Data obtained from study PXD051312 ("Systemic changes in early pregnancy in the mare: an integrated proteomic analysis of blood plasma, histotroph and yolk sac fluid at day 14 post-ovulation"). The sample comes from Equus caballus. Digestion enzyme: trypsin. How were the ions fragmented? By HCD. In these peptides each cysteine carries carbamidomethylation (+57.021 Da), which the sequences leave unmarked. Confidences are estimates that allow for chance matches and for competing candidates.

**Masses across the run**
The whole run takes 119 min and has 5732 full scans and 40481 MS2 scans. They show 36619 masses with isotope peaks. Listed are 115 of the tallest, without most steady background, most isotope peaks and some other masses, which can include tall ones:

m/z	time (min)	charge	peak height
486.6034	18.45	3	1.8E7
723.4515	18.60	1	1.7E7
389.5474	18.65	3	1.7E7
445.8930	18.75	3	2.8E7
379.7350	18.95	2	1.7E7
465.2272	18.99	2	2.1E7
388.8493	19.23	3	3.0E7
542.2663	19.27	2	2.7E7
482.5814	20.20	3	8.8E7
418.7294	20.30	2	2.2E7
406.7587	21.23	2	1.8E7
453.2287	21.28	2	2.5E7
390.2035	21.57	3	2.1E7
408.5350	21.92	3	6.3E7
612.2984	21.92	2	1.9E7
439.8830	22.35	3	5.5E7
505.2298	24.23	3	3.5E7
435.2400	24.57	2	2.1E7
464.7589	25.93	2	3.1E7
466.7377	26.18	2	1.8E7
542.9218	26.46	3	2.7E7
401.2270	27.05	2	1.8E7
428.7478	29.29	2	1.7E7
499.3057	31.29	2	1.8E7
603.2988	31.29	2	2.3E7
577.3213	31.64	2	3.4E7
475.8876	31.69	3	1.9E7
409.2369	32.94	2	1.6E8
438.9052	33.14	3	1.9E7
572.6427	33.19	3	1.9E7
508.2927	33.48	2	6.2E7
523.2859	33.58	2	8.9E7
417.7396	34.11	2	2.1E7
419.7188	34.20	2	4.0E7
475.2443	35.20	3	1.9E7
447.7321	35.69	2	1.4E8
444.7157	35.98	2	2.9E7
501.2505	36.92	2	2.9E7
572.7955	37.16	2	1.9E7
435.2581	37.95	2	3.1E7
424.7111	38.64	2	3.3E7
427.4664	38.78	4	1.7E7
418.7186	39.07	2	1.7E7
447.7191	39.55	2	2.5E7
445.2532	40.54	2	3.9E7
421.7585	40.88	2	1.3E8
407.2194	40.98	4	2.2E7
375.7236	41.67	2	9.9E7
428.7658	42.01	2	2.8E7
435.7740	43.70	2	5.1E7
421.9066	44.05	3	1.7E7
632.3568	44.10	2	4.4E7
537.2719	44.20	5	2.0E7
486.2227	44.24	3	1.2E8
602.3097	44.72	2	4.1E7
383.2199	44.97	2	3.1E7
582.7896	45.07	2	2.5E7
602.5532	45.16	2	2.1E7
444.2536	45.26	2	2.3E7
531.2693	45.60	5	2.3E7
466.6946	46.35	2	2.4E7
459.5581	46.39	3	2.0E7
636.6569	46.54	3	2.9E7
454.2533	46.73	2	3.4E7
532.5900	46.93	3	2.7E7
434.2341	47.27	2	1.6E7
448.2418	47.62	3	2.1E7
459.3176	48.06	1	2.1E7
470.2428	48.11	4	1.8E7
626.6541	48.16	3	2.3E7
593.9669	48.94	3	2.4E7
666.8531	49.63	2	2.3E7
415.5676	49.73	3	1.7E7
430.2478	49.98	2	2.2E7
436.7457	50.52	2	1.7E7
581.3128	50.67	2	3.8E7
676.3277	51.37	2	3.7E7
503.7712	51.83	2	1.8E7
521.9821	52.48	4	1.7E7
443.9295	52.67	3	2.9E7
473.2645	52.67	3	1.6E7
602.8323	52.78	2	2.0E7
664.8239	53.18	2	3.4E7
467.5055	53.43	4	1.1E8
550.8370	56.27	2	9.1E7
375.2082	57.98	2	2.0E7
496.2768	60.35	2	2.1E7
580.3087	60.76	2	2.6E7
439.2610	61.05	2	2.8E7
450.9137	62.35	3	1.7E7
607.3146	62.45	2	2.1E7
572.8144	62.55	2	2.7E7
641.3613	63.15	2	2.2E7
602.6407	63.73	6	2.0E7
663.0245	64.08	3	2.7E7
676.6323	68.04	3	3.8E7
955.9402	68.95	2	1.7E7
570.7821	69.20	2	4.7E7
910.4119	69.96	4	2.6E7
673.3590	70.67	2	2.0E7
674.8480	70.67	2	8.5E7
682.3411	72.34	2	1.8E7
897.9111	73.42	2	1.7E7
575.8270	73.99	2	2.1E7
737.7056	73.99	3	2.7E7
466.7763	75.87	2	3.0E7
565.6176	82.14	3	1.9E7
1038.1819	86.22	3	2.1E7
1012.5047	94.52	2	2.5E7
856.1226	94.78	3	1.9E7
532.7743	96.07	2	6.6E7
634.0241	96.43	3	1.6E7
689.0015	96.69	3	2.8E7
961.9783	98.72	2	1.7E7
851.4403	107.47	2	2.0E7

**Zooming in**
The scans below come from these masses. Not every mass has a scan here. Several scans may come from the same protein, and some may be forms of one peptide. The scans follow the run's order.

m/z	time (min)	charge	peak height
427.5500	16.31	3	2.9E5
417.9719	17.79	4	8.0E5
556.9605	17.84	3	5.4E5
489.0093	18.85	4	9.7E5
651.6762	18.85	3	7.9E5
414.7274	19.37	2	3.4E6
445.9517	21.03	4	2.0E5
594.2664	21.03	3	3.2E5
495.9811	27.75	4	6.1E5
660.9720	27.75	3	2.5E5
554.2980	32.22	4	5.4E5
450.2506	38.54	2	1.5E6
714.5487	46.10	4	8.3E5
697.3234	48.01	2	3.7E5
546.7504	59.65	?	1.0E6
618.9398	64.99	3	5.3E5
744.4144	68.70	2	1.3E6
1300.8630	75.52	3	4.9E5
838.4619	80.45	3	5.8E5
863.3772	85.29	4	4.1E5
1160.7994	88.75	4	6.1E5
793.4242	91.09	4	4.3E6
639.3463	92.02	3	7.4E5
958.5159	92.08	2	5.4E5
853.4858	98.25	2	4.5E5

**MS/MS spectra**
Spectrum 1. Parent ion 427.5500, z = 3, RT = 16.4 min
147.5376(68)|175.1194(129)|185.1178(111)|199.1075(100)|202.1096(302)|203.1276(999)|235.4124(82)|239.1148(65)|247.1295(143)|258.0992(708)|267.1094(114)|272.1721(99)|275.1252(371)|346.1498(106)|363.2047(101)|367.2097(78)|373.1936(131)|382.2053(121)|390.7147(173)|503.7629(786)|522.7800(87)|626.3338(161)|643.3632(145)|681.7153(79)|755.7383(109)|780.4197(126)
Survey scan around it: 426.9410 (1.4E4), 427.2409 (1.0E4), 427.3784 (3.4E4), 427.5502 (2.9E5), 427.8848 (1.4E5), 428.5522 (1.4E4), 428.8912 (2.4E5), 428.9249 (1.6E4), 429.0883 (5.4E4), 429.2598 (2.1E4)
Assignments: y1 = 175.1194, y2 = 272.1721, y6 = 643.3632, y7 = 780.4197, y7^2+ = 390.7147, y9^2+ = 503.7629, b2 = 275.1252, y6-NH3 = 626.3338, y7-NH3^2+ = 382.2053, a2 = 247.1295, internal HT = 239.1148, internal EH = 267.1094
Putative peptide: HHPEHTGGRPR
How sure: 0.99
Alternative assignments: nothing close

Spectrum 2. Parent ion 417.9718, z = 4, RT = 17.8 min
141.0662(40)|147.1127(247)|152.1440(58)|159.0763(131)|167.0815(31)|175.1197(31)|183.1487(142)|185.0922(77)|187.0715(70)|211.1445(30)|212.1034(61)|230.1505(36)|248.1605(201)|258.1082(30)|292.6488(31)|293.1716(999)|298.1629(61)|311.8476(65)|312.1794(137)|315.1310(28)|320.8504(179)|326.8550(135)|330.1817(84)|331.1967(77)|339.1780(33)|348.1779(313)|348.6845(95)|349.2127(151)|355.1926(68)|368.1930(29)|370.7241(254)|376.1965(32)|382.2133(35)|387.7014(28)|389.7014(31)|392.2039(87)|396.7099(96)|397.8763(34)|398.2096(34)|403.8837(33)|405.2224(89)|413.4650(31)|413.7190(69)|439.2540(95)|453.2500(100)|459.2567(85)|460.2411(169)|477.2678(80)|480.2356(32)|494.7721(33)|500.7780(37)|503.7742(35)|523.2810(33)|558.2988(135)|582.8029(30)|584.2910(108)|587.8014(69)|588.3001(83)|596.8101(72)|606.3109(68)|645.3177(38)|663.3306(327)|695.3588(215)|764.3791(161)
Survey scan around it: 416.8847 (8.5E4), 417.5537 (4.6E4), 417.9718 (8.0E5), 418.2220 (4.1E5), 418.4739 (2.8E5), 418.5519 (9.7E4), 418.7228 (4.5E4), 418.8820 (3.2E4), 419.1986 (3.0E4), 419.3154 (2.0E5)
Assignments: y1 = 147.1127, y2 = 248.1605, y3 = 349.2127, y4 = 477.2678, y5 = 606.3109, y6 = 663.3306, y7 = 764.3791, b4 = 480.2356, b6 = 695.3588, b6^2+ = 348.1779, b7^2+ = 396.7099, b8^2+ = 453.2500, b9^2+ = 503.7742, b10^3+ = 355.1926, b11^2+ = 596.8101, b11^3+ = 398.2096, y2-H2O = 230.1505, y3-H2O = 331.1967, y4-H2O = 459.2567, y4-NH3 = 460.2411, y5-H2O = 588.3001, y6-H2O = 645.3177, b6-H2O^2+ = 339.1780, b7-H2O^2+ = 387.7014, b9-H2O^2+ = 494.7721, b10-H2O^2+ = 523.2810, b11-H2O^2+ = 587.8014, parent-H2O^4+ = 413.4650, parent-NH3^4+ = 413.7190, internal TG-H2O = 141.0662, internal TG = 159.0763, internal PL-CO = 183.1487, internal GE = 187.0715, internal PL = 211.1445, internal EQ = 258.1082, internal GEQ = 315.1310
Putative peptide: HGRESKPLTGEQTTK
How sure: 0.99
Alternative assignments: nothing close

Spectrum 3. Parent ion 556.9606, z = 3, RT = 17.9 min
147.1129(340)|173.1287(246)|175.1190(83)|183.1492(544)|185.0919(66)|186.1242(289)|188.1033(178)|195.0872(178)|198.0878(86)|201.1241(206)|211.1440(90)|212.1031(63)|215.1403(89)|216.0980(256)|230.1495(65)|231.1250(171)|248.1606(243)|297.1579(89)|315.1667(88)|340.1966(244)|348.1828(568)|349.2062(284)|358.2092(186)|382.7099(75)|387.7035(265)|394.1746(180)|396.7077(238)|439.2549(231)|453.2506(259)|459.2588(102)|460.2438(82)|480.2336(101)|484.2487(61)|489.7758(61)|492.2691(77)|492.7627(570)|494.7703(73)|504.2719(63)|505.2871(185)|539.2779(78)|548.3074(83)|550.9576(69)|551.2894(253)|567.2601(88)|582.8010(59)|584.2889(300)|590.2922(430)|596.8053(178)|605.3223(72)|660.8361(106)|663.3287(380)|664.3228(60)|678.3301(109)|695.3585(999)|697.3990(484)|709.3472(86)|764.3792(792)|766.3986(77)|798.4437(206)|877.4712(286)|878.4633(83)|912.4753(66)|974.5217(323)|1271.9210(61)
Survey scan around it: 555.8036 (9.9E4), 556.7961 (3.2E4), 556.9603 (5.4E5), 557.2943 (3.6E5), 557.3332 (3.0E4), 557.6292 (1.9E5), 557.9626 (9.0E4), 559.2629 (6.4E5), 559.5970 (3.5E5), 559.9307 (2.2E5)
The same neutral mass as scan 2, at another charge and at about the same time. Recurring here: that scan's b7^2+, b8^2+, b11^2+, y1, y2, y3, y6 and y7.
Assignments: y1 = 147.1129, y2 = 248.1606, y3 = 349.2062, y6 = 663.3287, y7 = 764.3792, y8 = 877.4712, y9 = 974.5217, y13^3+ = 492.2691, y14^2+ = 766.3986, b2 = 195.0872, b4 = 480.2336, b5 = 567.2601, b6 = 695.3585, b6^2+ = 348.1828, b7^2+ = 396.7077, b8^2+ = 453.2506, b11^2+ = 596.8053, b12^2+ = 660.8361, y2-H2O = 230.1495, y4-H2O = 459.2588, y4-NH3 = 460.2438, b6-NH3 = 678.3301, b7-H2O^2+ = 387.7035, b9-H2O^2+ = 494.7703, parent-H2O^3+ = 550.9576, parent-NH3^3+ = 551.2894, internal PL-CO = 183.1492, internal PL = 211.1440, internal LT = 215.1403
Putative peptide: HGRESKPLTGEQTTK
How sure: 0.99
Alternative assignments: nothing close

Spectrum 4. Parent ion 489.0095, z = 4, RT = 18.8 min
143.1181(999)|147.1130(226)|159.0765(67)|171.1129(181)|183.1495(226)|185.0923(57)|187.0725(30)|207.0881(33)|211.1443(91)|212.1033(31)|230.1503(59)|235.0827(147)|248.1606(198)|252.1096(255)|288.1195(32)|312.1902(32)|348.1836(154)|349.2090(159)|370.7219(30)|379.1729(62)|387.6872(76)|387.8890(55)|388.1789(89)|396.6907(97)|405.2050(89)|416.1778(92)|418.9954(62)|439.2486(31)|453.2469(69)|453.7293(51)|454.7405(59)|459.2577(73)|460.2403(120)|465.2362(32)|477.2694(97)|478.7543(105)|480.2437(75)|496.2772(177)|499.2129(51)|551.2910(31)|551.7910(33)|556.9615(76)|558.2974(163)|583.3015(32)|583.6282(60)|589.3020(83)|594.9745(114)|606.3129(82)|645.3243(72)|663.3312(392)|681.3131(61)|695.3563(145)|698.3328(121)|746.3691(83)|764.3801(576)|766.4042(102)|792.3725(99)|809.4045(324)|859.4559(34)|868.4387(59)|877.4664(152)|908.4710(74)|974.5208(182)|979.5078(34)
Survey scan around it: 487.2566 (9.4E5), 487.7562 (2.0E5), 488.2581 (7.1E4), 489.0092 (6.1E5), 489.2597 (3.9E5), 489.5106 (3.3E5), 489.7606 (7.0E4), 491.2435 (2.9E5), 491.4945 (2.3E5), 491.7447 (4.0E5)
Compared with scan 3, the neutral mass is about 284.15 Da heavier. Shared peaks include that scan's y1, y2, y3, y6, y8, y9 and y14^2+. Shifted by that mass: that scan's b4 to 764.3801 (b7 here), b6 to 979.5078 (b9 here).
Assignments: y1 = 147.1130, y2 = 248.1606, y3 = 349.2090, y4 = 477.2694, y5 = 606.3129, y6 = 663.3312, y8 = 877.4664, y9 = 974.5208, y14^2+ = 766.4042, y15^3+ = 556.9615, y16^3+ = 594.9745, b2 = 171.1129, b7 = 764.3801, b9 = 979.5078, y2-H2O = 230.1503, y4-H2O = 459.2577, y4-NH3 = 460.2403, y6-H2O = 645.3243, y8-H2O = 859.4559, y9-H2O^2+ = 478.7543, b7-H2O = 746.3691, a2 = 143.1181, internal TG = 159.0765, internal PL-CO = 183.1495, internal GE = 187.0725, internal PL = 211.1443, internal NH = 252.1096, internal TGE = 288.1195, internal PLT = 312.1902, internal TGEQ = 416.1778
Putative peptide: AVNHGRESKPLTGEQTTK
How sure: 0.99
Alternative assignments: nothing close

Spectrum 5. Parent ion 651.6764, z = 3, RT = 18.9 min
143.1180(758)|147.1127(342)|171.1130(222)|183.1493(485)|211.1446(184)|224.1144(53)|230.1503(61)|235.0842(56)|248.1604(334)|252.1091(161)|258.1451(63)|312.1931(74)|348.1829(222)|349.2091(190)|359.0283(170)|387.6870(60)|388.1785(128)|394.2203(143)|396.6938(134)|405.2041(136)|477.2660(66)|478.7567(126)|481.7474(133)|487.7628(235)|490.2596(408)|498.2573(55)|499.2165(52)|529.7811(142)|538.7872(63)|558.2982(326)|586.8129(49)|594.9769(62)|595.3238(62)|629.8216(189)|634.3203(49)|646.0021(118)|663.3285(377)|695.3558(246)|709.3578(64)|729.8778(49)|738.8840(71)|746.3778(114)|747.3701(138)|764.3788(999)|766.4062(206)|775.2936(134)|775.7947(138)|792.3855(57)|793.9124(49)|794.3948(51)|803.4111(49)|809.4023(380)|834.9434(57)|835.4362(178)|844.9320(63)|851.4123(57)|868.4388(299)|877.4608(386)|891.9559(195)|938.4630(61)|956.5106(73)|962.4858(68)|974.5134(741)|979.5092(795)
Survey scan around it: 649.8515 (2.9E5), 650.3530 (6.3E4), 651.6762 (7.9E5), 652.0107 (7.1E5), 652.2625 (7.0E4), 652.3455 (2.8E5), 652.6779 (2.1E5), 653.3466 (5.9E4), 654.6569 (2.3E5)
The same neutral mass as scan 4, at another charge and at about the same time. Shared peaks include that scan's y2, y3, y4, y6, y8, y9, y14^2+ and y16^3+.
Assignments: y1 = 147.1127, y2 = 248.1604, y3 = 349.2091, y4 = 477.2660, y6 = 663.3285, y8 = 877.4608, y9 = 974.5134, y9^2+ = 487.7628, y14^2+ = 766.4062, y15^2+ = 834.9434, y16^2+ = 891.9559, y16^3+ = 594.9769, b2 = 171.1130, b7 = 764.3788, b8 = 851.4123, b9 = 979.5092, b9^2+ = 490.2596, b10^2+ = 538.7872, b11^2+ = 595.3238, b14^2+ = 738.8840, y2-H2O = 230.1503, y9-H2O = 956.5106, y9-H2O^2+ = 478.7567, b7-H2O = 746.3778, b9-NH3 = 962.4858, b9-NH3^2+ = 481.7474, b10-H2O^2+ = 529.7811, b11-NH3^2+ = 586.8129, b14-H2O^2+ = 729.8778, b15-H2O^2+ = 793.9124, b15-NH3^2+ = 794.3948, b16-NH3^2+ = 844.9320, a2 = 143.1180, parent-NH3^3+ = 646.0021, internal PL-CO = 183.1493, internal PL = 211.1446, internal NH-CO = 224.1144, internal NH = 252.1091, internal PLT = 312.1931, internal PLTGE = 498.2573
Putative peptide: AVNHGRESKPLTGEQTTK
How sure: 0.99
Alternative assignments: nothing close

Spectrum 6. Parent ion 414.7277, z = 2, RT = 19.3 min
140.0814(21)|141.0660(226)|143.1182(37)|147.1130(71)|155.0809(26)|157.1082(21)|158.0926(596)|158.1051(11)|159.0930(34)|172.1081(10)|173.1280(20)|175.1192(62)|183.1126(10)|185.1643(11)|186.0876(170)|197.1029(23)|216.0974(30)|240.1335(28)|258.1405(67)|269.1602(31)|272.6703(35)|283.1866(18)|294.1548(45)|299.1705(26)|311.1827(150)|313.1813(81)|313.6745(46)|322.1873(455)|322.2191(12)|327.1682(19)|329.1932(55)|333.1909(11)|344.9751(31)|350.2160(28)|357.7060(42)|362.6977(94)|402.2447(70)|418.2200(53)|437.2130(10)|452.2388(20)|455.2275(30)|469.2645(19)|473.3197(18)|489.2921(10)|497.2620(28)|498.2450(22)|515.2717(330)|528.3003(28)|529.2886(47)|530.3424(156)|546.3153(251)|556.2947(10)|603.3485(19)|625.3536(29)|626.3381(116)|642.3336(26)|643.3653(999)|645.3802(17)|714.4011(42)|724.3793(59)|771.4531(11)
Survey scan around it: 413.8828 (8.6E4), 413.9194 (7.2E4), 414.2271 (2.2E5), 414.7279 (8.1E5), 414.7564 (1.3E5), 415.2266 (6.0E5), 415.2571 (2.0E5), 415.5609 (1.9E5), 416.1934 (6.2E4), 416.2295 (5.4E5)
Assignments: y1 = 147.1130, y2 = 333.1909, y3 = 489.2921, y4 = 546.3153, y5 = 643.3653, y5^2+ = 322.1873, y6 = 714.4011, y6^2+ = 357.7060, b2 = 186.0876, y4-H2O = 528.3003, y4-NH3 = 529.2886, y5-NH3 = 626.3381, y5-NH3^2+ = 313.6745, a2 = 158.0926, internal PG = 155.0809, internal PGR = 311.1827, internal PGRW = 497.2620, immonium W = 159.0930
Putative peptide: NAPGRWK
How sure: 0.99
Alternative assignments: nothing close

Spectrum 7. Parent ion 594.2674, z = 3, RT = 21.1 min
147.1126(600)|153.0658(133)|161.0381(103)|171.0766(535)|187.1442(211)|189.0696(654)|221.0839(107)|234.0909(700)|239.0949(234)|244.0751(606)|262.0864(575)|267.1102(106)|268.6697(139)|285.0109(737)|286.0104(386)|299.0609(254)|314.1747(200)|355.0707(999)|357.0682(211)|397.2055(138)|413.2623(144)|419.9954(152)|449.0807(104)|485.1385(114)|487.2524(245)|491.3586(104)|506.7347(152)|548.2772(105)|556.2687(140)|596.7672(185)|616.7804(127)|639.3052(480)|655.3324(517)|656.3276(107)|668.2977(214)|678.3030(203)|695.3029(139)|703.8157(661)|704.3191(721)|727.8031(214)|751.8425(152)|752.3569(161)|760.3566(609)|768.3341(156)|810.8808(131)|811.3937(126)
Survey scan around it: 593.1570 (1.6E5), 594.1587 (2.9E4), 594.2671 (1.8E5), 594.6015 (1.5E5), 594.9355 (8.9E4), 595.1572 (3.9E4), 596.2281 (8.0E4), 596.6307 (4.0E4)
Assignments: y1 = 147.1126, y3 = 397.2055, y6 = 639.3052, y11^2+ = 668.2977, y12^2+ = 703.8157, y13^2+ = 760.3566, y14^2+ = 810.8808, b2 = 262.0864, y12-NH3^2+ = 695.3029, y13-NH3^2+ = 751.8425, b2-H2O = 244.0751, b13-NH3^2+ = 727.8031, a2 = 234.0909, y12^2+ iso1 = 704.3191
Putative peptide: CTIANRCHEGGQSYK
How sure: 0.99
Alternative assignments: nothing close

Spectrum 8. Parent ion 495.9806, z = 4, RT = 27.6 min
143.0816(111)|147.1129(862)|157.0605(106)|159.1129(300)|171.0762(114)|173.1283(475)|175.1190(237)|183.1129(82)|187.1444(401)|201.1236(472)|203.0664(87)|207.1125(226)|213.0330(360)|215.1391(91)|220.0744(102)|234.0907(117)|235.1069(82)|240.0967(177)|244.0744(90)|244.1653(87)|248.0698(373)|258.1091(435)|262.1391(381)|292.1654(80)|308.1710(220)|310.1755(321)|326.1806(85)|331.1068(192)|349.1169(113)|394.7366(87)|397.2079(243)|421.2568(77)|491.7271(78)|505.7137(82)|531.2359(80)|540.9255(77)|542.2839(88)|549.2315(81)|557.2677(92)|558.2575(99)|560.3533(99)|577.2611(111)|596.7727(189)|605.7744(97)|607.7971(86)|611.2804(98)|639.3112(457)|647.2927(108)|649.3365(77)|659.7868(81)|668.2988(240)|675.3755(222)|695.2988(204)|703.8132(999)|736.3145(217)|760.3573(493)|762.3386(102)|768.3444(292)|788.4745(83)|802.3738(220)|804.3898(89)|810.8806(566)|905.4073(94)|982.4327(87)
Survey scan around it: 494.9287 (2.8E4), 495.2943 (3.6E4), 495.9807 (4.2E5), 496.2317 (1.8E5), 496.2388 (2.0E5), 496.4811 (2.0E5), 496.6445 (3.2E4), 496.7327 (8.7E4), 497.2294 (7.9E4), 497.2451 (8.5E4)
Against scan 7, the neutral mass is about 200.11 Da heavier. The peaks in common include scan 7's y1, y3, y6, y11^2+, y12^2+ and y14^2+.
Assignments: y1 = 147.1129, y2 = 310.1755, y3 = 397.2079, y6 = 639.3112, y7 = 768.3444, y8 = 905.4073, y10^2+ = 611.2804, y11^2+ = 668.2988, y12^2+ = 703.8132, y14^2+ = 810.8806, y14^3+ = 540.9255, b2 = 201.1236, b7 = 760.3573, y2-H2O = 292.1654, y11-NH3^2+ = 659.7868, y12-NH3^2+ = 695.2988, y14-NH3^2+ = 802.3738, b2-H2O = 183.1129, b5-H2O = 557.2677, a2 = 173.1283, parent-NH3^4+ = 491.7271, internal TI-CO = 187.1444, internal TI = 215.1391, internal SC-CO = 220.0744, internal SC = 248.0698, internal SCT-H2O = 331.1068, internal SCT = 349.1169
Putative peptide: ISCTIANRCHEGGQSYK
How sure: 0.99
Alternative assignments: nothing close

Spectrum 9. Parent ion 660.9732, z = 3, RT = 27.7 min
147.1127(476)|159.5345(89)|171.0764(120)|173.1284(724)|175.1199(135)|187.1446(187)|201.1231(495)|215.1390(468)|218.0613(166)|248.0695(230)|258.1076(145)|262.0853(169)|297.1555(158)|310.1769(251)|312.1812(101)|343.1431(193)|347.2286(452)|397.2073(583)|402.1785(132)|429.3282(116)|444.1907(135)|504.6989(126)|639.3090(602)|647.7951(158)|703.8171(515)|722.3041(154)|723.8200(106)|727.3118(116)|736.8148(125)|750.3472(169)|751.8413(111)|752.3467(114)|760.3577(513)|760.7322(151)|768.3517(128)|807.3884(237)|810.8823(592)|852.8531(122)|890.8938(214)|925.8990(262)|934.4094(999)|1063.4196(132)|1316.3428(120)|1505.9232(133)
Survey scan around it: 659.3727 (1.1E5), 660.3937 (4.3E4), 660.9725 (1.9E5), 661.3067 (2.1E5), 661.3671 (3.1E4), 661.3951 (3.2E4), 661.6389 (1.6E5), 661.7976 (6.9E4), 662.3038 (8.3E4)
Same neutral mass as scan 8, at another charge and at about the same time. The peaks in common include scan 8's b7, y1, y2, y3, y6, y7, y12^2+ and y14^2+.
Assignments: y1 = 147.1127, y2 = 310.1769, y3 = 397.2073, y6 = 639.3090, y7 = 768.3517, y12^2+ = 703.8171, y14^2+ = 810.8823, y15^2+ = 890.8938, y16^2+ = 934.4094, b2 = 201.1231, b7 = 760.3577, y7-H2O = 750.3472, y13-NH3^2+ = 751.8413, y16-NH3^2+ = 925.8990, b3-H2O = 343.1431, b4-H2O = 444.1907, a2 = 173.1284, internal TI-CO = 187.1446, internal TI = 215.1390, internal SC = 248.0695, internal CT = 262.0853, y13-NH3^2+ iso1 = 752.3467
Putative peptide: ISCTIANRCHEGGQSYK
How sure: 0.99
Alternative assignments: nothing close

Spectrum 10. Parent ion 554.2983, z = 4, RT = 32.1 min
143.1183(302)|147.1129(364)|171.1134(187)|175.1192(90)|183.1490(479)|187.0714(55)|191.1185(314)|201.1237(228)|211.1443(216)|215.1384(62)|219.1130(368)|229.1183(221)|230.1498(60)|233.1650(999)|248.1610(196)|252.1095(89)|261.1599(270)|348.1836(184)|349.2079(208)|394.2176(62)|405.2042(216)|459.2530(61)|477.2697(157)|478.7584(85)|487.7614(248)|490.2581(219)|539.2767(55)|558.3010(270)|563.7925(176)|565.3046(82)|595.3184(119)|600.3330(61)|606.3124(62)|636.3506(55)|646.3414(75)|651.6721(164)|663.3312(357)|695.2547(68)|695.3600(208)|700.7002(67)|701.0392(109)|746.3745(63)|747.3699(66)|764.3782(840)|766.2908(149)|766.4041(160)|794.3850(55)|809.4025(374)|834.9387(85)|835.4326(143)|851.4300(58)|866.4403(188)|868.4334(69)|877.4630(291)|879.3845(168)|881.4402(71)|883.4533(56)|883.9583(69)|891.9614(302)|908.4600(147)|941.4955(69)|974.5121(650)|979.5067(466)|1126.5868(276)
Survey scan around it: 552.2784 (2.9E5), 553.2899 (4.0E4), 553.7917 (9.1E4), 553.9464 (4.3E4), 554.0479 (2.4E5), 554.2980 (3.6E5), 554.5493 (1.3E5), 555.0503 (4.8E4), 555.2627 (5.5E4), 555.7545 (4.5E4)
Assignments: y1 = 147.1129, y2 = 248.1610, y3 = 349.2079, y4 = 477.2697, y5 = 606.3124, y6 = 663.3312, y7 = 764.3782, y8 = 877.4630, y9 = 974.5121, y9^2+ = 487.7614, y11^2+ = 595.3184, y14^2+ = 766.4041, y15^2+ = 834.9387, y16^2+ = 891.9614, y17^2+ = 941.4955, y18^3+ = 651.6721, y19^3+ = 700.7002, b2 = 261.1599, y2-H2O = 230.1498, y4-H2O = 459.2530, y7-H2O = 746.3745, y9-H2O^2+ = 478.7584, y16-NH3^2+ = 883.4533, a2 = 233.1650, internal AV-CO = 143.1183, internal AV = 171.1134, internal PL-CO = 183.1490, internal GE = 187.0714, internal FA-CO = 191.1185, internal PL = 211.1443, internal LT = 215.1384, internal FA = 219.1130, internal NH = 252.1095, y19^3+ iso1 = 701.0392, y16-NH3^2+ iso1 = 883.9583
Putative peptide: IFAVNHGRESKPLTGEQTTK picked at isotope +1
How sure: 0.99
Alternative assignments: nothing close

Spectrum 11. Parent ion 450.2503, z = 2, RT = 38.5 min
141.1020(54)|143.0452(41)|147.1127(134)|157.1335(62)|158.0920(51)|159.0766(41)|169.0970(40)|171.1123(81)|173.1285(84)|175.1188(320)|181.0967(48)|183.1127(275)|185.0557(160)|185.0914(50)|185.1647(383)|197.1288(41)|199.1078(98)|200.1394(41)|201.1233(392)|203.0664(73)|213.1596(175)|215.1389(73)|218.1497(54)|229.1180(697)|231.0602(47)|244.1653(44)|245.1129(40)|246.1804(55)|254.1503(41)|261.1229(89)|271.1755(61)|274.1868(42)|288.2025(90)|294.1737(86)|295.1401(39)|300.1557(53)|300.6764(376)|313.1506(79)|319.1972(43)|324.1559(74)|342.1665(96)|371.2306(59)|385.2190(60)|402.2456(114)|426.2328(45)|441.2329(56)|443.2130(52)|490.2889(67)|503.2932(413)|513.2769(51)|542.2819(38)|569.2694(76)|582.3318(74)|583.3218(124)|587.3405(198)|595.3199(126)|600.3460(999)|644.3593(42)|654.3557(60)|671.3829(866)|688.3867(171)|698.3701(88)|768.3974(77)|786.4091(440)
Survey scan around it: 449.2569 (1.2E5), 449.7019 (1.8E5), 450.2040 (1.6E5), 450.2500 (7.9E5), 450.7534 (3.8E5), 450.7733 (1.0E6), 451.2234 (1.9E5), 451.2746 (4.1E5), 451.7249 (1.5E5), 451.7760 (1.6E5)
Assignments: y1 = 175.1188, y2 = 288.2025, y3 = 402.2456, y4 = 503.2932, y5 = 600.3460, y5^2+ = 300.6764, y6 = 671.3829, y7 = 786.4091, b2 = 229.1180, b3 = 300.1557, y1-NH3 = 158.0920, y2-NH3 = 271.1755, y3-NH3 = 385.2190, y5-H2O = 582.3318, y5-NH3 = 583.3218, y6-NH3 = 654.3557, y7-H2O = 768.3974, a2 = 201.1233, internal AP-CO = 141.1020, internal AP = 169.0970, internal PT-CO = 171.1123, internal PT-H2O = 181.0967, internal PT = 199.1078, internal PTN-H2O = 295.1401, internal PTN = 313.1506, internal PTNL = 426.2328
Putative peptide: LDAPTNLR
How sure: 0.99
Alternative assignments: nothing close

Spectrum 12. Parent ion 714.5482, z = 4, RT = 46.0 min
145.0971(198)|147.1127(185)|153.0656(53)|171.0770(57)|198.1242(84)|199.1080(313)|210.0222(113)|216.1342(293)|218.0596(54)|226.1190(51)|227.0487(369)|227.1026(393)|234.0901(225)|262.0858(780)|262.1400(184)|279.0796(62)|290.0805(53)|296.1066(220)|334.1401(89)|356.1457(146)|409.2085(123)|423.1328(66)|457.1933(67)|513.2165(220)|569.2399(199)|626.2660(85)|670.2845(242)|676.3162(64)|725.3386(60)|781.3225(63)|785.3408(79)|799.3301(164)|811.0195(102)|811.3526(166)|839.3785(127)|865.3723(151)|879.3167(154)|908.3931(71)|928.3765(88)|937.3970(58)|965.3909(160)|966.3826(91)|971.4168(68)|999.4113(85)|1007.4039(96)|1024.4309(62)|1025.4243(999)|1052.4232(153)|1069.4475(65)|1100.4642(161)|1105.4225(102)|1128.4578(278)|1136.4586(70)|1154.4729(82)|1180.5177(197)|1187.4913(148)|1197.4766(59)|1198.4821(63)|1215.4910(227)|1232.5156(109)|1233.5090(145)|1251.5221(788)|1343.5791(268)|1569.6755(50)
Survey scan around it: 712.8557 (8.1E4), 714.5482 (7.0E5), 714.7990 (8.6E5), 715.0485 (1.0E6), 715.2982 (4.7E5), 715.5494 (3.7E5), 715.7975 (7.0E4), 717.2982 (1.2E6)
Assignments: y1 = 147.1127, y2 = 262.1400, y3 = 409.2085, y4 = 569.2399, y5 = 670.2845, y6 = 799.3301, y7 = 928.3765, y8 = 1025.4243, y8^2+ = 513.2165, y9 = 1154.4729, y10 = 1251.5221, y10^2+ = 626.2660, y21^3+ = 811.0195, y22^3+ = 865.3723, b2 = 262.0858, b10 = 1100.4642, y6-H2O = 781.3225, y8-H2O = 1007.4039, y9-H2O = 1136.4586, y10-H2O = 1233.5090, b21-NH3^2+ = 1215.4910, a2 = 234.0901, internal SK-H2O = 198.1242, internal PE-CO = 199.1080, internal SK = 216.1342, internal PE = 227.1026, internal CE = 290.0805, internal EPE = 356.1457, internal CFD = 423.1328, internal PEET = 457.1933, y21^3+ iso1 = 811.3526
Putative peptide: TCYGGSRGFNCESKPEPEETCFDK
How sure: 0.99
Alternative assignments: nothing close

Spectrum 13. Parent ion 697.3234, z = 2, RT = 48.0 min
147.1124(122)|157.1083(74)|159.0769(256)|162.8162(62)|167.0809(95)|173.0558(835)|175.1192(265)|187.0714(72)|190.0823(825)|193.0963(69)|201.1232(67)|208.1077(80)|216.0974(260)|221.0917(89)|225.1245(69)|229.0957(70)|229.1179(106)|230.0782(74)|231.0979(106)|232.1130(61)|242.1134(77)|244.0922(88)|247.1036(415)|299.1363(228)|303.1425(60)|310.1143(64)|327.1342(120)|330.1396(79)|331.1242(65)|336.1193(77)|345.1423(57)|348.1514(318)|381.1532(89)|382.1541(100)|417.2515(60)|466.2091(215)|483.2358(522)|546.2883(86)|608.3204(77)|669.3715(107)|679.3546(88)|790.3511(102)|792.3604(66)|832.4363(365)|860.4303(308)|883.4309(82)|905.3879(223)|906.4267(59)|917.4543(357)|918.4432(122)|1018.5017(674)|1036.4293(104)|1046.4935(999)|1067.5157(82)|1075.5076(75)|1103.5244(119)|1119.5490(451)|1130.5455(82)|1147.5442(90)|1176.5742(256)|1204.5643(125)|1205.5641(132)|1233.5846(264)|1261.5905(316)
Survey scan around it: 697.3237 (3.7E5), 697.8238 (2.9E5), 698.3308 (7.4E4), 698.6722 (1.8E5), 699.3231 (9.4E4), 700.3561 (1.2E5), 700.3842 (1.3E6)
Assignments: y2 = 190.0823, y3 = 247.1036, y4 = 348.1514, y10 = 1067.5157, b2 = 327.1342, b3 = 483.2358, b6 = 860.4303, b7 = 917.4543, b8 = 1046.4935, b9 = 1147.5442, b10 = 1204.5643, b11 = 1261.5905, y2-NH3 = 173.0558, y3-NH3 = 230.0782, y4-H2O = 330.1396, y4-NH3 = 331.1242, b3-NH3 = 466.2091, b5-H2O = 679.3546, a2 = 299.1363, a6 = 832.4363, a8 = 1018.5017, a9 = 1119.5490, a10 = 1176.5742, a11 = 1233.5846, internal TG = 159.0769, internal GE = 187.0714, internal YG-CO = 193.0963, internal TGG = 216.0974, internal YG = 221.0917, internal ET = 231.0979, internal GETG = 345.1423, b10 iso1 = 1205.5641
Putative peptide: YYRITYGETGGN
How sure: 0.99
Alternative assignments: nothing close

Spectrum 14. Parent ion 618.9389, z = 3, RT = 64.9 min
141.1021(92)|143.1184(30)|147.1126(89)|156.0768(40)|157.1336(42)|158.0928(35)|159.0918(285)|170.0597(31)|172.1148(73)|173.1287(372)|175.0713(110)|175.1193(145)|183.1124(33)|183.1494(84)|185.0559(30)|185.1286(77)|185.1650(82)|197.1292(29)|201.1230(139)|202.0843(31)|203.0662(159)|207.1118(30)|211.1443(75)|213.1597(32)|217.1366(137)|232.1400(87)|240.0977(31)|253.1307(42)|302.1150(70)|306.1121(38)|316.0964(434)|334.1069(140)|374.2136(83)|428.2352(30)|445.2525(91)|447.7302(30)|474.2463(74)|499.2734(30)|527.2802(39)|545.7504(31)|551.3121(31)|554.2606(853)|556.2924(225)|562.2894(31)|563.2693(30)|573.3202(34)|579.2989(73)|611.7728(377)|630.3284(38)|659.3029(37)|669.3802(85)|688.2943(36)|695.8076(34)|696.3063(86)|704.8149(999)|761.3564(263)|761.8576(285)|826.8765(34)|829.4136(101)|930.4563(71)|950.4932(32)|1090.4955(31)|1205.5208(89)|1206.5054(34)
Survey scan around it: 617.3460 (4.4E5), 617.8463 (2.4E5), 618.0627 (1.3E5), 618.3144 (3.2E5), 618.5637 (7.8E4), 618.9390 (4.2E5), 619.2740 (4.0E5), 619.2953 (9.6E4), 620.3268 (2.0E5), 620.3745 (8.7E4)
Assignments: y1 = 175.1193, y2 = 232.1400, y6 = 573.3202, y9^2+ = 474.2463, y10^2+ = 554.2606, y11^2+ = 611.7728, y12^2+ = 704.8149, y13^2+ = 761.3564, y14^2+ = 826.8765, b2 = 203.0662, b3 = 334.1069, y1-NH3 = 158.0928, y4-NH3 = 428.2352, y5-NH3 = 499.2734, y6-NH3 = 556.2924, y7-NH3 = 669.3802, y8-NH3 = 829.4136, y9-NH3 = 930.4563, y10-NH3 = 1090.4955, y10-NH3^2+ = 545.7504, y11-NH3 = 1205.5208, y12-H2O^2+ = 695.8076, y12-NH3^2+ = 696.3063, b2-H2O = 185.0559, b3-H2O = 316.0964, a2 = 175.0713, a3 = 306.1121, internal WD = 302.1150, immonium W = 159.0918, y13^2+ iso1 = 761.8576
Putative peptide: DSMIWDCTCIGAGRGR
How sure: 0.99
Alternative assignments: nothing close

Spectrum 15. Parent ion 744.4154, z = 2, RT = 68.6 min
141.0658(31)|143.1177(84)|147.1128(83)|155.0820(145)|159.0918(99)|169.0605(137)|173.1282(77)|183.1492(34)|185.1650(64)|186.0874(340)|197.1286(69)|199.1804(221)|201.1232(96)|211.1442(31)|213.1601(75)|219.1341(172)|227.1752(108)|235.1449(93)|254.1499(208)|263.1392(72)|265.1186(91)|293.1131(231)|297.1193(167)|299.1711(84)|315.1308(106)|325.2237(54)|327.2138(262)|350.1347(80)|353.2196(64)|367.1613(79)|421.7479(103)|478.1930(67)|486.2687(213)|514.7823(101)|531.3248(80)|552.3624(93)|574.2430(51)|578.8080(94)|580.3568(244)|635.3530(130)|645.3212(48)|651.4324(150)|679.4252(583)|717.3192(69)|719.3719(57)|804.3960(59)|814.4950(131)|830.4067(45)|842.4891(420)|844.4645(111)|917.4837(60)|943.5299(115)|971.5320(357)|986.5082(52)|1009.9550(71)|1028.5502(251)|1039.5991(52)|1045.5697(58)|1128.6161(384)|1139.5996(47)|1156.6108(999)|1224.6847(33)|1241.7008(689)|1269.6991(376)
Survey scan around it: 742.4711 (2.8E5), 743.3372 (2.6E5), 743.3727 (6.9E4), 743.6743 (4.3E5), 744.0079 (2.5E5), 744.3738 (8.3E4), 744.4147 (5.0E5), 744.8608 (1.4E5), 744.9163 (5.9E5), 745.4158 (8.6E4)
Assignments: y2 = 219.1341, b3 = 327.2138, b6 = 580.3568, b7 = 679.4252, b8 = 842.4891, b8^2+ = 421.7479, b9 = 971.5320, b9^2+ = 486.2687, b10 = 1028.5502, b10^2+ = 514.7823, b11 = 1156.6108, b11^2+ = 578.8080, b12 = 1269.6991, b12^2+ = 635.3530, y2-H2O = 201.1232, a2 = 143.1177, a6 = 552.3624, a7 = 651.4324, a8 = 814.4950, a9 = 943.5299, a11 = 1128.6161, a12 = 1241.7008, internal PG = 155.0820, internal GQ = 186.0874, internal LI-CO = 199.1804, internal LI = 227.1752, internal VY-CO = 235.1449, internal PGV = 254.1499, internal VY = 263.1392, internal YE-CO = 265.1186, internal YE = 293.1131, internal EGQ-H2O = 297.1193, internal GQL = 299.1711, internal EGQ = 315.1308, internal YEG = 350.1347, internal PGVV = 353.2196, internal YEGQ = 478.1930, internal PGVVYE = 645.3212
Putative peptide: GLRPGVVYEGQLIS
How sure: 0.99
Alternative assignments: nothing close

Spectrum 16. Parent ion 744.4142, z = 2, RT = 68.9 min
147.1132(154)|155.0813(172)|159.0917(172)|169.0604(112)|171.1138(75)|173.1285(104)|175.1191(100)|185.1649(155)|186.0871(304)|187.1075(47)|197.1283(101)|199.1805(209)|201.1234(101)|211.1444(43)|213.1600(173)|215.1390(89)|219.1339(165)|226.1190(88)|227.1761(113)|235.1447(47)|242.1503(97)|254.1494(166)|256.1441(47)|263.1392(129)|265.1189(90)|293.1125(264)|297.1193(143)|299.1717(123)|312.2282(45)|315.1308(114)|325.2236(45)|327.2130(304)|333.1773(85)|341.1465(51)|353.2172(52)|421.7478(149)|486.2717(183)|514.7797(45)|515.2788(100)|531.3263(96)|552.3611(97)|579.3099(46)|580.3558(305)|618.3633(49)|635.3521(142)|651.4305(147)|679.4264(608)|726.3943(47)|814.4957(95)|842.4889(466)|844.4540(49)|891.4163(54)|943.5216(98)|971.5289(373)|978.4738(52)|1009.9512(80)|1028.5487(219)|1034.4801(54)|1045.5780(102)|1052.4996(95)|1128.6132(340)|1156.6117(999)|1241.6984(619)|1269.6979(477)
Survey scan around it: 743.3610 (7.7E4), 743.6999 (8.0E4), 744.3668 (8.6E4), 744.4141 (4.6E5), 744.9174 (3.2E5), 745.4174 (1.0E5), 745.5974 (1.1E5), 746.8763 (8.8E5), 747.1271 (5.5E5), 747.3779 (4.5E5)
The same precursor as scan 15 and at about the same time. The peaks in common include that scan's b9, b9^2+, b10, b10^2+, b11, b12, b12^2+ and y2.
Assignments: y2 = 219.1339, b2 = 171.1138, b3 = 327.2130, b6 = 580.3558, b7 = 679.4264, b8 = 842.4889, b8^2+ = 421.7478, b9 = 971.5289, b9^2+ = 486.2717, b10 = 1028.5487, b10^2+ = 514.7797, b11 = 1156.6117, b12 = 1269.6979, b12^2+ = 635.3521, y2-H2O = 201.1234, a6 = 552.3611, a7 = 651.4305, a8 = 814.4957, a11 = 1128.6132, a12 = 1241.6984, internal PG = 155.0813, internal GQ = 186.0871, internal LI-CO = 199.1805, internal LI = 227.1761, internal VY-CO = 235.1447, internal QL = 242.1503, internal PGV = 254.1494, internal VY = 263.1392, internal YE-CO = 265.1189, internal YE = 293.1125, internal EGQ-H2O = 297.1193, internal GQL = 299.1717, internal EGQ = 315.1308, internal PGVV = 353.2172
Putative peptide: GLRPGVVYEGQLIS
How sure: 0.99
Alternative assignments: nothing close

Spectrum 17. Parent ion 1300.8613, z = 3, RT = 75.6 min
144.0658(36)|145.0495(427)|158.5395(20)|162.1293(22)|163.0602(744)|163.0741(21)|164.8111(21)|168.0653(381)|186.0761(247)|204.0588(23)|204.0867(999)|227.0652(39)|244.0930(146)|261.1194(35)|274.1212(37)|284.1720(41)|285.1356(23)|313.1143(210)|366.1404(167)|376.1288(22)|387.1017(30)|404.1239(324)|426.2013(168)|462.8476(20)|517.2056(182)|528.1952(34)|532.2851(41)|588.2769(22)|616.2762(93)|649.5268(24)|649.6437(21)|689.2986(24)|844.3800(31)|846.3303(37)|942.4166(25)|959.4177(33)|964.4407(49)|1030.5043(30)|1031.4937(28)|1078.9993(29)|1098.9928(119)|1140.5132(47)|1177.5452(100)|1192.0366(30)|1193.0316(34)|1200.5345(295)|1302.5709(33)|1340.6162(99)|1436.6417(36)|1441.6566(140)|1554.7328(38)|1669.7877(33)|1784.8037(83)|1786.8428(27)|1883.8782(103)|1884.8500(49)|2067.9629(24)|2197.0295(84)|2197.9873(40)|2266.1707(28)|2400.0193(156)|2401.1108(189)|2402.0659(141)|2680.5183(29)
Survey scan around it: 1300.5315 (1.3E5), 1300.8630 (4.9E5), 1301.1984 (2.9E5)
Assignments: y2 = 284.1720, y4 = 532.2851, b2 = 244.0930, b3 = 404.1239, b4 = 517.2056, b5 = 616.2762, b7 = 846.3303, b8 = 959.4177, b12 = 1436.6417, b2-NH3 = 227.0652, b3-NH3 = 387.1017, a3 = 376.1288, HexNAc fragment = 144.0658, HexNAc-2H2O = 168.0653, HexNAc-H2O = 186.0761, HexNAc = 204.0867, HexHexNAc = 366.1404, Hex2HexNAc = 528.1952, Y0^2+ = 1098.9928, Y1^2+ = 1200.5345, internal CI = 274.1212, internal FH = 285.1356
Putative peptide: DQCIVDDITYNVN[Glycan:HexNAc2Hex8]DTFHK picked at isotope +1
How sure: 0.90
Alternative assignments: nothing close

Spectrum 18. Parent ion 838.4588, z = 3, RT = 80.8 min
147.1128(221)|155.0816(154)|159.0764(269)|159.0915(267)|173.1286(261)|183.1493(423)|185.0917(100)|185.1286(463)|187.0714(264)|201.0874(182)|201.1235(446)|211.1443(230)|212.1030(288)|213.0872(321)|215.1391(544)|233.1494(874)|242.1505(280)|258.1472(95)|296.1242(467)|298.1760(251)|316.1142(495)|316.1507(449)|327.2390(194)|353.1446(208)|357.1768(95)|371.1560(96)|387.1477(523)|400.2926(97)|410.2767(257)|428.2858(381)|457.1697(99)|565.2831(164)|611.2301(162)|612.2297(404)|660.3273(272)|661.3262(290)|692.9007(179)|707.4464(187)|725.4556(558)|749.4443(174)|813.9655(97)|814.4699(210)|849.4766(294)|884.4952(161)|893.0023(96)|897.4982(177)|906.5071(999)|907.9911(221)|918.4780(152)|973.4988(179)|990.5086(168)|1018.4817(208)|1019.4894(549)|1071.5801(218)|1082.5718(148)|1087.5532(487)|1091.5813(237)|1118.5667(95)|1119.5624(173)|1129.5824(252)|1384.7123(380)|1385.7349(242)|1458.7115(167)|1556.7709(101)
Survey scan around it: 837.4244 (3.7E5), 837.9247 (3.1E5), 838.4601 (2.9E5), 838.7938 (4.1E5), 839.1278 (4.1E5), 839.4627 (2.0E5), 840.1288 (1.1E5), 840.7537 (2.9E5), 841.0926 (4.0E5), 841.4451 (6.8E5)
Assignments: y2 = 233.1494, y11 = 1129.5824, b3 = 327.2390, b4 = 428.2858, b7 = 725.4556, b13^2+ = 692.9007, b14^2+ = 749.4443, b15^2+ = 813.9655, b16^2+ = 849.4766, b17^2+ = 906.5071, b21^2+ = 1091.5813, y2-H2O = 215.1391, b2-NH3 = 211.1443, b4-H2O = 410.2767, b7-H2O = 707.4464, b17-H2O^2+ = 897.4982, b21-H2O^2+ = 1082.5718, a4 = 400.2926, internal TGV = 258.1472, internal VTP = 298.1760, internal PDTG = 371.1560
Putative peptide: KVVTPLSPPTNLHLEANPDTGVLT
How sure: 0.90
Alternative assignments: nothing close

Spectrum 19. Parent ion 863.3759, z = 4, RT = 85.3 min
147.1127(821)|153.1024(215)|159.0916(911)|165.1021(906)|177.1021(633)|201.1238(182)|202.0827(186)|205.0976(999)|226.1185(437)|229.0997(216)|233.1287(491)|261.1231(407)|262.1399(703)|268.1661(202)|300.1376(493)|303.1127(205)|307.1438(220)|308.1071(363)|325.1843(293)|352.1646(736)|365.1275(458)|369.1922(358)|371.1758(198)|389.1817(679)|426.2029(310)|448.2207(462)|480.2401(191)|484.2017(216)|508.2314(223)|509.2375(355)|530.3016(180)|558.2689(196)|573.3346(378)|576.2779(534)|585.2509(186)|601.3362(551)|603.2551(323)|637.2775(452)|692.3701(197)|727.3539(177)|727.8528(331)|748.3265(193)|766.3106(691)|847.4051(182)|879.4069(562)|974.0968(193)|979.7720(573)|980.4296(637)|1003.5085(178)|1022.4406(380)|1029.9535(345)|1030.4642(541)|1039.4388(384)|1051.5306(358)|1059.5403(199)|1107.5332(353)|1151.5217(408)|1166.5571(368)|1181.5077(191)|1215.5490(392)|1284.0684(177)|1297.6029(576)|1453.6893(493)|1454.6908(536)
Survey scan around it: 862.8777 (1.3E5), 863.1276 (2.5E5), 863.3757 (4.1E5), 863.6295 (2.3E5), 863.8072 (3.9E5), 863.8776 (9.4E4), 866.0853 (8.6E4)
Assignments: y1 = 147.1127, y2 = 262.1399, y3 = 448.2207, y4 = 576.2779, y6 = 748.3265, y9 = 1166.5571, y10 = 1297.6029, y12 = 1453.6893, y12^2+ = 727.3539, y17^2+ = 1029.9535, y20^2+ = 1215.5490, y21^2+ = 1284.0684, y25^3+ = 979.7720, b2 = 205.0976, b3 = 352.1646, y4-H2O = 558.2689, a2 = 177.1021, internal PMA = 300.1376, internal GFC = 365.1275, internal PMAA = 371.1758, internal PMAAH = 508.2314, internal HEEI = 509.2375, internal PMAAHE = 637.2775, immonium W = 159.0916, y12^2+ iso1 = 727.8528, y17^2+ iso1 = 1030.4642, y12 iso1 = 1454.6908
Putative peptide: FGFCPMAAHEEICTTNEGVMYRVGDQWDK picked at isotope +2
How sure: 0.98
Alternative assignments: nothing close

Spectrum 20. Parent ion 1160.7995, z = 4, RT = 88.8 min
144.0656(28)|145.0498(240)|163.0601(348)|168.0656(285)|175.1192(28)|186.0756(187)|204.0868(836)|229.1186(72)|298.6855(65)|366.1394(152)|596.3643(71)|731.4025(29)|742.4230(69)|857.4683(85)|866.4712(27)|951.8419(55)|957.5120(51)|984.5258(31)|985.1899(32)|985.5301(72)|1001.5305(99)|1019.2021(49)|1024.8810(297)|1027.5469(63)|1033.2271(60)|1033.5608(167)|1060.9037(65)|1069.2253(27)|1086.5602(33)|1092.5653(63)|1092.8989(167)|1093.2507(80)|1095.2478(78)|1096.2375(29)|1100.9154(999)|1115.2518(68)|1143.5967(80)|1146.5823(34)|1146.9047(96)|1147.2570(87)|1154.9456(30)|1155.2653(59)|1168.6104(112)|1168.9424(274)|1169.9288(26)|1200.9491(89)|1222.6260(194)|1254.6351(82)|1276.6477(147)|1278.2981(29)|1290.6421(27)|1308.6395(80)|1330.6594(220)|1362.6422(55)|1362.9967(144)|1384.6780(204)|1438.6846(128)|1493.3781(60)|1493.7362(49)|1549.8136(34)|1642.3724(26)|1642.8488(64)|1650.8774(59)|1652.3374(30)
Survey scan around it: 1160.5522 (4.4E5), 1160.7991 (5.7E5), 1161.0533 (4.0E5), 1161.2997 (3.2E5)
Assignments: y1 = 175.1192, y5 = 596.3643, y5^2+ = 298.6855, y13^2+ = 742.4230, y15^2+ = 857.4683, b2 = 229.1186, y7-NH3 = 866.4712, HexNAc fragment = 144.0656, HexNAc-2H2O = 168.0656, HexNAc-H2O = 186.0756, HexNAc = 204.0868, HexHexNAc = 366.1394, Y0^3+ = 1033.2271, Y1^3+ = 1100.9154, Y2^3+ = 1168.6104, Y3^3+ = 1222.6260, Y4^3+ = 1276.6477, Y5^3+ = 1330.6594, Y1^2+ = 1650.8774, Y0^3+ iso1 = 1033.5608, Y2^3+ iso1 = 1168.9424
Putative peptide: LDAPTNLRFIN[Glycan:HexNAc2Hex7]ETESTVIVTWTPPRAR picked at isotope +2
How sure: 0.90
Alternative assignments: nothing close

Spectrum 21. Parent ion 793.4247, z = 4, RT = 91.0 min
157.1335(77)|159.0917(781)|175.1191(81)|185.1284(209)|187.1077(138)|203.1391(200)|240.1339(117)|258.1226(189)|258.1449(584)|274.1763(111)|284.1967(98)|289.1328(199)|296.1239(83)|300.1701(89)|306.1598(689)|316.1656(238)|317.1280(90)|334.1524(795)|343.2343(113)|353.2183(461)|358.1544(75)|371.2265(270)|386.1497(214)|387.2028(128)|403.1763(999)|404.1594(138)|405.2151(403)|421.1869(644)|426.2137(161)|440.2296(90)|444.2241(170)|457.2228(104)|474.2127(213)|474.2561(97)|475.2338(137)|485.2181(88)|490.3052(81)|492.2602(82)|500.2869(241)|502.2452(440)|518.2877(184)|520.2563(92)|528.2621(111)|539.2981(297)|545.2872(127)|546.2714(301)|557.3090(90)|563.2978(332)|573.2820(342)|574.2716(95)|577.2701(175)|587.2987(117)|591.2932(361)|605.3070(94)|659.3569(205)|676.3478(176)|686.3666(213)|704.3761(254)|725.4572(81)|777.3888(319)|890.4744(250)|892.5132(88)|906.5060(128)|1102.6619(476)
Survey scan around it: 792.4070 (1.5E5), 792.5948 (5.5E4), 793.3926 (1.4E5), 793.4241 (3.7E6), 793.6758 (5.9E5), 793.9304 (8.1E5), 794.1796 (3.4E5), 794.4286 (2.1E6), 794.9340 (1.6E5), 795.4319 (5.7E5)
Compared with scan 18, the neutral mass is about 657.32 Da heavier. The peaks in common include that scan's b7 and b17^2+. Shifted by that mass: scan 18's y2 to 890.4744 (y7 here).
Assignments: y1 = 175.1191, y4 = 577.2701, y5 = 676.3478, y6 = 777.3888, y7 = 890.4744, b7 = 725.4572, b17^2+ = 906.5060, immonium W = 159.0917
Putative peptide: KVVTPLSPPTNLHLEANPDTGVLTVSWER
How sure: 0.90
Alternative assignments: nothing close

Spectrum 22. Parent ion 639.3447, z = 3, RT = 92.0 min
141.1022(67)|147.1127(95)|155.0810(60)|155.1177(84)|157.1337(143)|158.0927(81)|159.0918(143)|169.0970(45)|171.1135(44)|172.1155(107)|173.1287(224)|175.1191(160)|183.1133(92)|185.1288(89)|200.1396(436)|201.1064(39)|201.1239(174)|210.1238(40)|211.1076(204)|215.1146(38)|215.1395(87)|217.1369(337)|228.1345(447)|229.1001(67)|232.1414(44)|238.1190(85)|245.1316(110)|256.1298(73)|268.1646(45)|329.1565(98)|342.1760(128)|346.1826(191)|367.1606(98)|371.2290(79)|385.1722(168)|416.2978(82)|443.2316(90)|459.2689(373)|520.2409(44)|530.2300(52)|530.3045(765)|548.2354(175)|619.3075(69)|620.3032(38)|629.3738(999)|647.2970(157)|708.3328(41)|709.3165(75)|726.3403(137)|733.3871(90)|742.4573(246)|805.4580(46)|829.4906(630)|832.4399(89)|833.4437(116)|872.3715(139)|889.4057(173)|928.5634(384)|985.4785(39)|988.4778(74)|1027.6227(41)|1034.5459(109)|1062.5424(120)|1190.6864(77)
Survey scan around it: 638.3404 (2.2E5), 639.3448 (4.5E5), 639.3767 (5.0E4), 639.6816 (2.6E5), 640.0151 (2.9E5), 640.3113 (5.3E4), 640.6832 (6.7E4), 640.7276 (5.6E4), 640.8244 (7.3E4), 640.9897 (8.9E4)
Assignments: y1 = 175.1191, y2 = 232.1414, y3 = 346.1826, y4 = 459.2689, y5 = 530.3045, y6 = 629.3738, y7 = 742.4573, y8 = 829.4906, y9 = 928.5634, y10 = 1027.6227, y11 = 1190.6864, b2 = 228.1345, b3 = 342.1760, b7 = 726.3403, b8 = 889.4057, b9 = 988.4778, y1-NH3 = 158.0927, y2-NH3 = 215.1146, y3-NH3 = 329.1565, b2-H2O = 210.1238, b2-NH3 = 211.1076, b7-H2O = 708.3328, b7-NH3 = 709.3165, b8-NH3 = 872.3715, a2 = 200.1396, internal PG = 155.0810, internal AL-CO = 157.1337, internal VA = 171.1135, internal SI-CO = 173.1287, internal SI-H2O = 183.1133, internal AL = 185.1288, internal SI = 201.1239, internal PGT-H2O = 238.1190, internal PGT = 256.1298, internal SIVA = 371.2290, internal PGTE = 385.1722, internal PGTEY = 548.2354
Putative peptide: NLNPGTEYVVSIVALNGR
How sure: 0.99
Alternative assignments: nothing close

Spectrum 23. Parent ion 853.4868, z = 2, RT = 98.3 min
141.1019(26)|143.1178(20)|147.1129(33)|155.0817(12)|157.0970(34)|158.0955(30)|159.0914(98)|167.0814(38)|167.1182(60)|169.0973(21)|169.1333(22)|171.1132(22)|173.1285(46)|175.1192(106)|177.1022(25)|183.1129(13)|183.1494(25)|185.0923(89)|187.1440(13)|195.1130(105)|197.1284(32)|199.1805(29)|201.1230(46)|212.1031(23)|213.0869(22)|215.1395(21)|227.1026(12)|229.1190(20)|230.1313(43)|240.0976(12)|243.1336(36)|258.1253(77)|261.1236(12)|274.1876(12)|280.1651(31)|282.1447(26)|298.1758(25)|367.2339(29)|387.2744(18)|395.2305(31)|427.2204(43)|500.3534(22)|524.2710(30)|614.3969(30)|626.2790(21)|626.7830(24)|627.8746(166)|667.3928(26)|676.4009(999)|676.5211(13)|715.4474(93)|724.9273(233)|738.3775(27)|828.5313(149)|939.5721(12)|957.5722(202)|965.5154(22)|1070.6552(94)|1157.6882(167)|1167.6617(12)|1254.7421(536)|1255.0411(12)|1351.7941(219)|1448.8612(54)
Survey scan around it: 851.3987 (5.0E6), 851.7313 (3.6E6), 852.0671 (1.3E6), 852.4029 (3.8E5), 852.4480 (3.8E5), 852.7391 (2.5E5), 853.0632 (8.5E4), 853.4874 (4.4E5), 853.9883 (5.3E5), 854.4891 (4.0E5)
Assignments: y1 = 175.1192, y2 = 274.1876, y3 = 387.2744, y4 = 500.3534, y5 = 614.3969, y6 = 715.4474, y7 = 828.5313, y8 = 957.5722, y9 = 1070.6552, y10 = 1157.6882, y11 = 1254.7421, y11^2+ = 627.8746, y12 = 1351.7941, y12^2+ = 676.4009, y13^2+ = 724.9273, b2 = 258.1253, y12-H2O^2+ = 667.3928, a2 = 230.1313, internal AP-CO = 141.1019, internal PS-CO = 157.0970, internal PS-H2O = 167.0814, internal PP-CO = 167.1182, internal AP = 169.0973, internal SI-CO = 173.1285, internal SI-H2O = 183.1129, internal PS = 185.0923, internal LT-CO = 187.1440, internal PP = 195.1130, internal LT-H2O = 197.1284, internal SI = 201.1230, internal LT = 215.1395, internal IE = 243.1336, internal PSI-H2O = 280.1651, internal PPS = 282.1447, internal PSI = 298.1758, internal PPSI = 395.2305, internal PSIE = 427.2204, internal PPSIE = 524.2710, immonium W = 159.0914
Putative peptide: WAPPPSIELTNLLVR
How sure: 0.99
Alternative assignments: nothing close

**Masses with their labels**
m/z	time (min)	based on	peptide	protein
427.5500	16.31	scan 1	HHPEHTGGRPR	FN1
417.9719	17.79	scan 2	HGRESKPLTGEQTTK	FN1
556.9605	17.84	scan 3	HGRESKPLTGEQTTK	FN1
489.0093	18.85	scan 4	AVNHGRESKPLTGEQTTK	FN1
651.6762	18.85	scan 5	AVNHGRESKPLTGEQTTK	FN1
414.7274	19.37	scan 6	NAPGRWK	FN1
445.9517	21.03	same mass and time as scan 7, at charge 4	CTIANRCHEGGQSYK	FN1
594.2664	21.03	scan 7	CTIANRCHEGGQSYK	FN1
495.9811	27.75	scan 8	ISCTIANRCHEGGQSYK	FN1
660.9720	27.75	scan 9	ISCTIANRCHEGGQSYK	FN1
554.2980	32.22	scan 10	IFAVNHGRESKPLTGEQTTK picked at isotope +1	FN1
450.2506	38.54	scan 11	LDAPTNLR	FN1
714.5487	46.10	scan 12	TCYGGSRGFNCESKPEPEETCFDK	FN1
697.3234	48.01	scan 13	YYRITYGETGGN	FN1
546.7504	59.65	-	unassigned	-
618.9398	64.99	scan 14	DSMIWDCTCIGAGRGR	FN1
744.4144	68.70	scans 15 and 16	GLRPGVVYEGQLIS	FN1
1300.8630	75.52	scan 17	DQCIVDDITYNVN[Glycan:HexNAc2Hex8]DTFHK picked at isotope +1	FN1
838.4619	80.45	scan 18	KVVTPLSPPTNLHLEANPDTGVLT	FN1
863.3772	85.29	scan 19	FGFCPMAAHEEICTTNEGVMYRVGDQWDK picked at isotope +2	FN1
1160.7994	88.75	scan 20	LDAPTNLRFIN[Glycan:HexNAc2Hex7]ETESTVIVTWTPPRAR picked at isotope +2	FN1
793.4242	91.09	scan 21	KVVTPLSPPTNLHLEANPDTGVLTVSWER	FN1
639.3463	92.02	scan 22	NLNPGTEYVVSIVALNGR	FN1
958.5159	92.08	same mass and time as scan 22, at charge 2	NLNPGTEYVVSIVALNGR	FN1
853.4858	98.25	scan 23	WAPPPSIELTNLLVR	FN1

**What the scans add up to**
- Scans 1, 2, 3, 4, 5, 6, 7, 8, 9, 10, 11, 12, 13, 14, 15, 16, 17, 18, 19, 20, 21, 22 and 23: 19 peptides of Fibronectin (FN1, Q28377). These scans cover residues 77-100, 117-149, 458-486, 516-533, 649-655, 670-683, 977-1023, 1169-1197, 1378-1392, 1483-1493, 1508-1525 and 1568-1579 of its 2477 residues.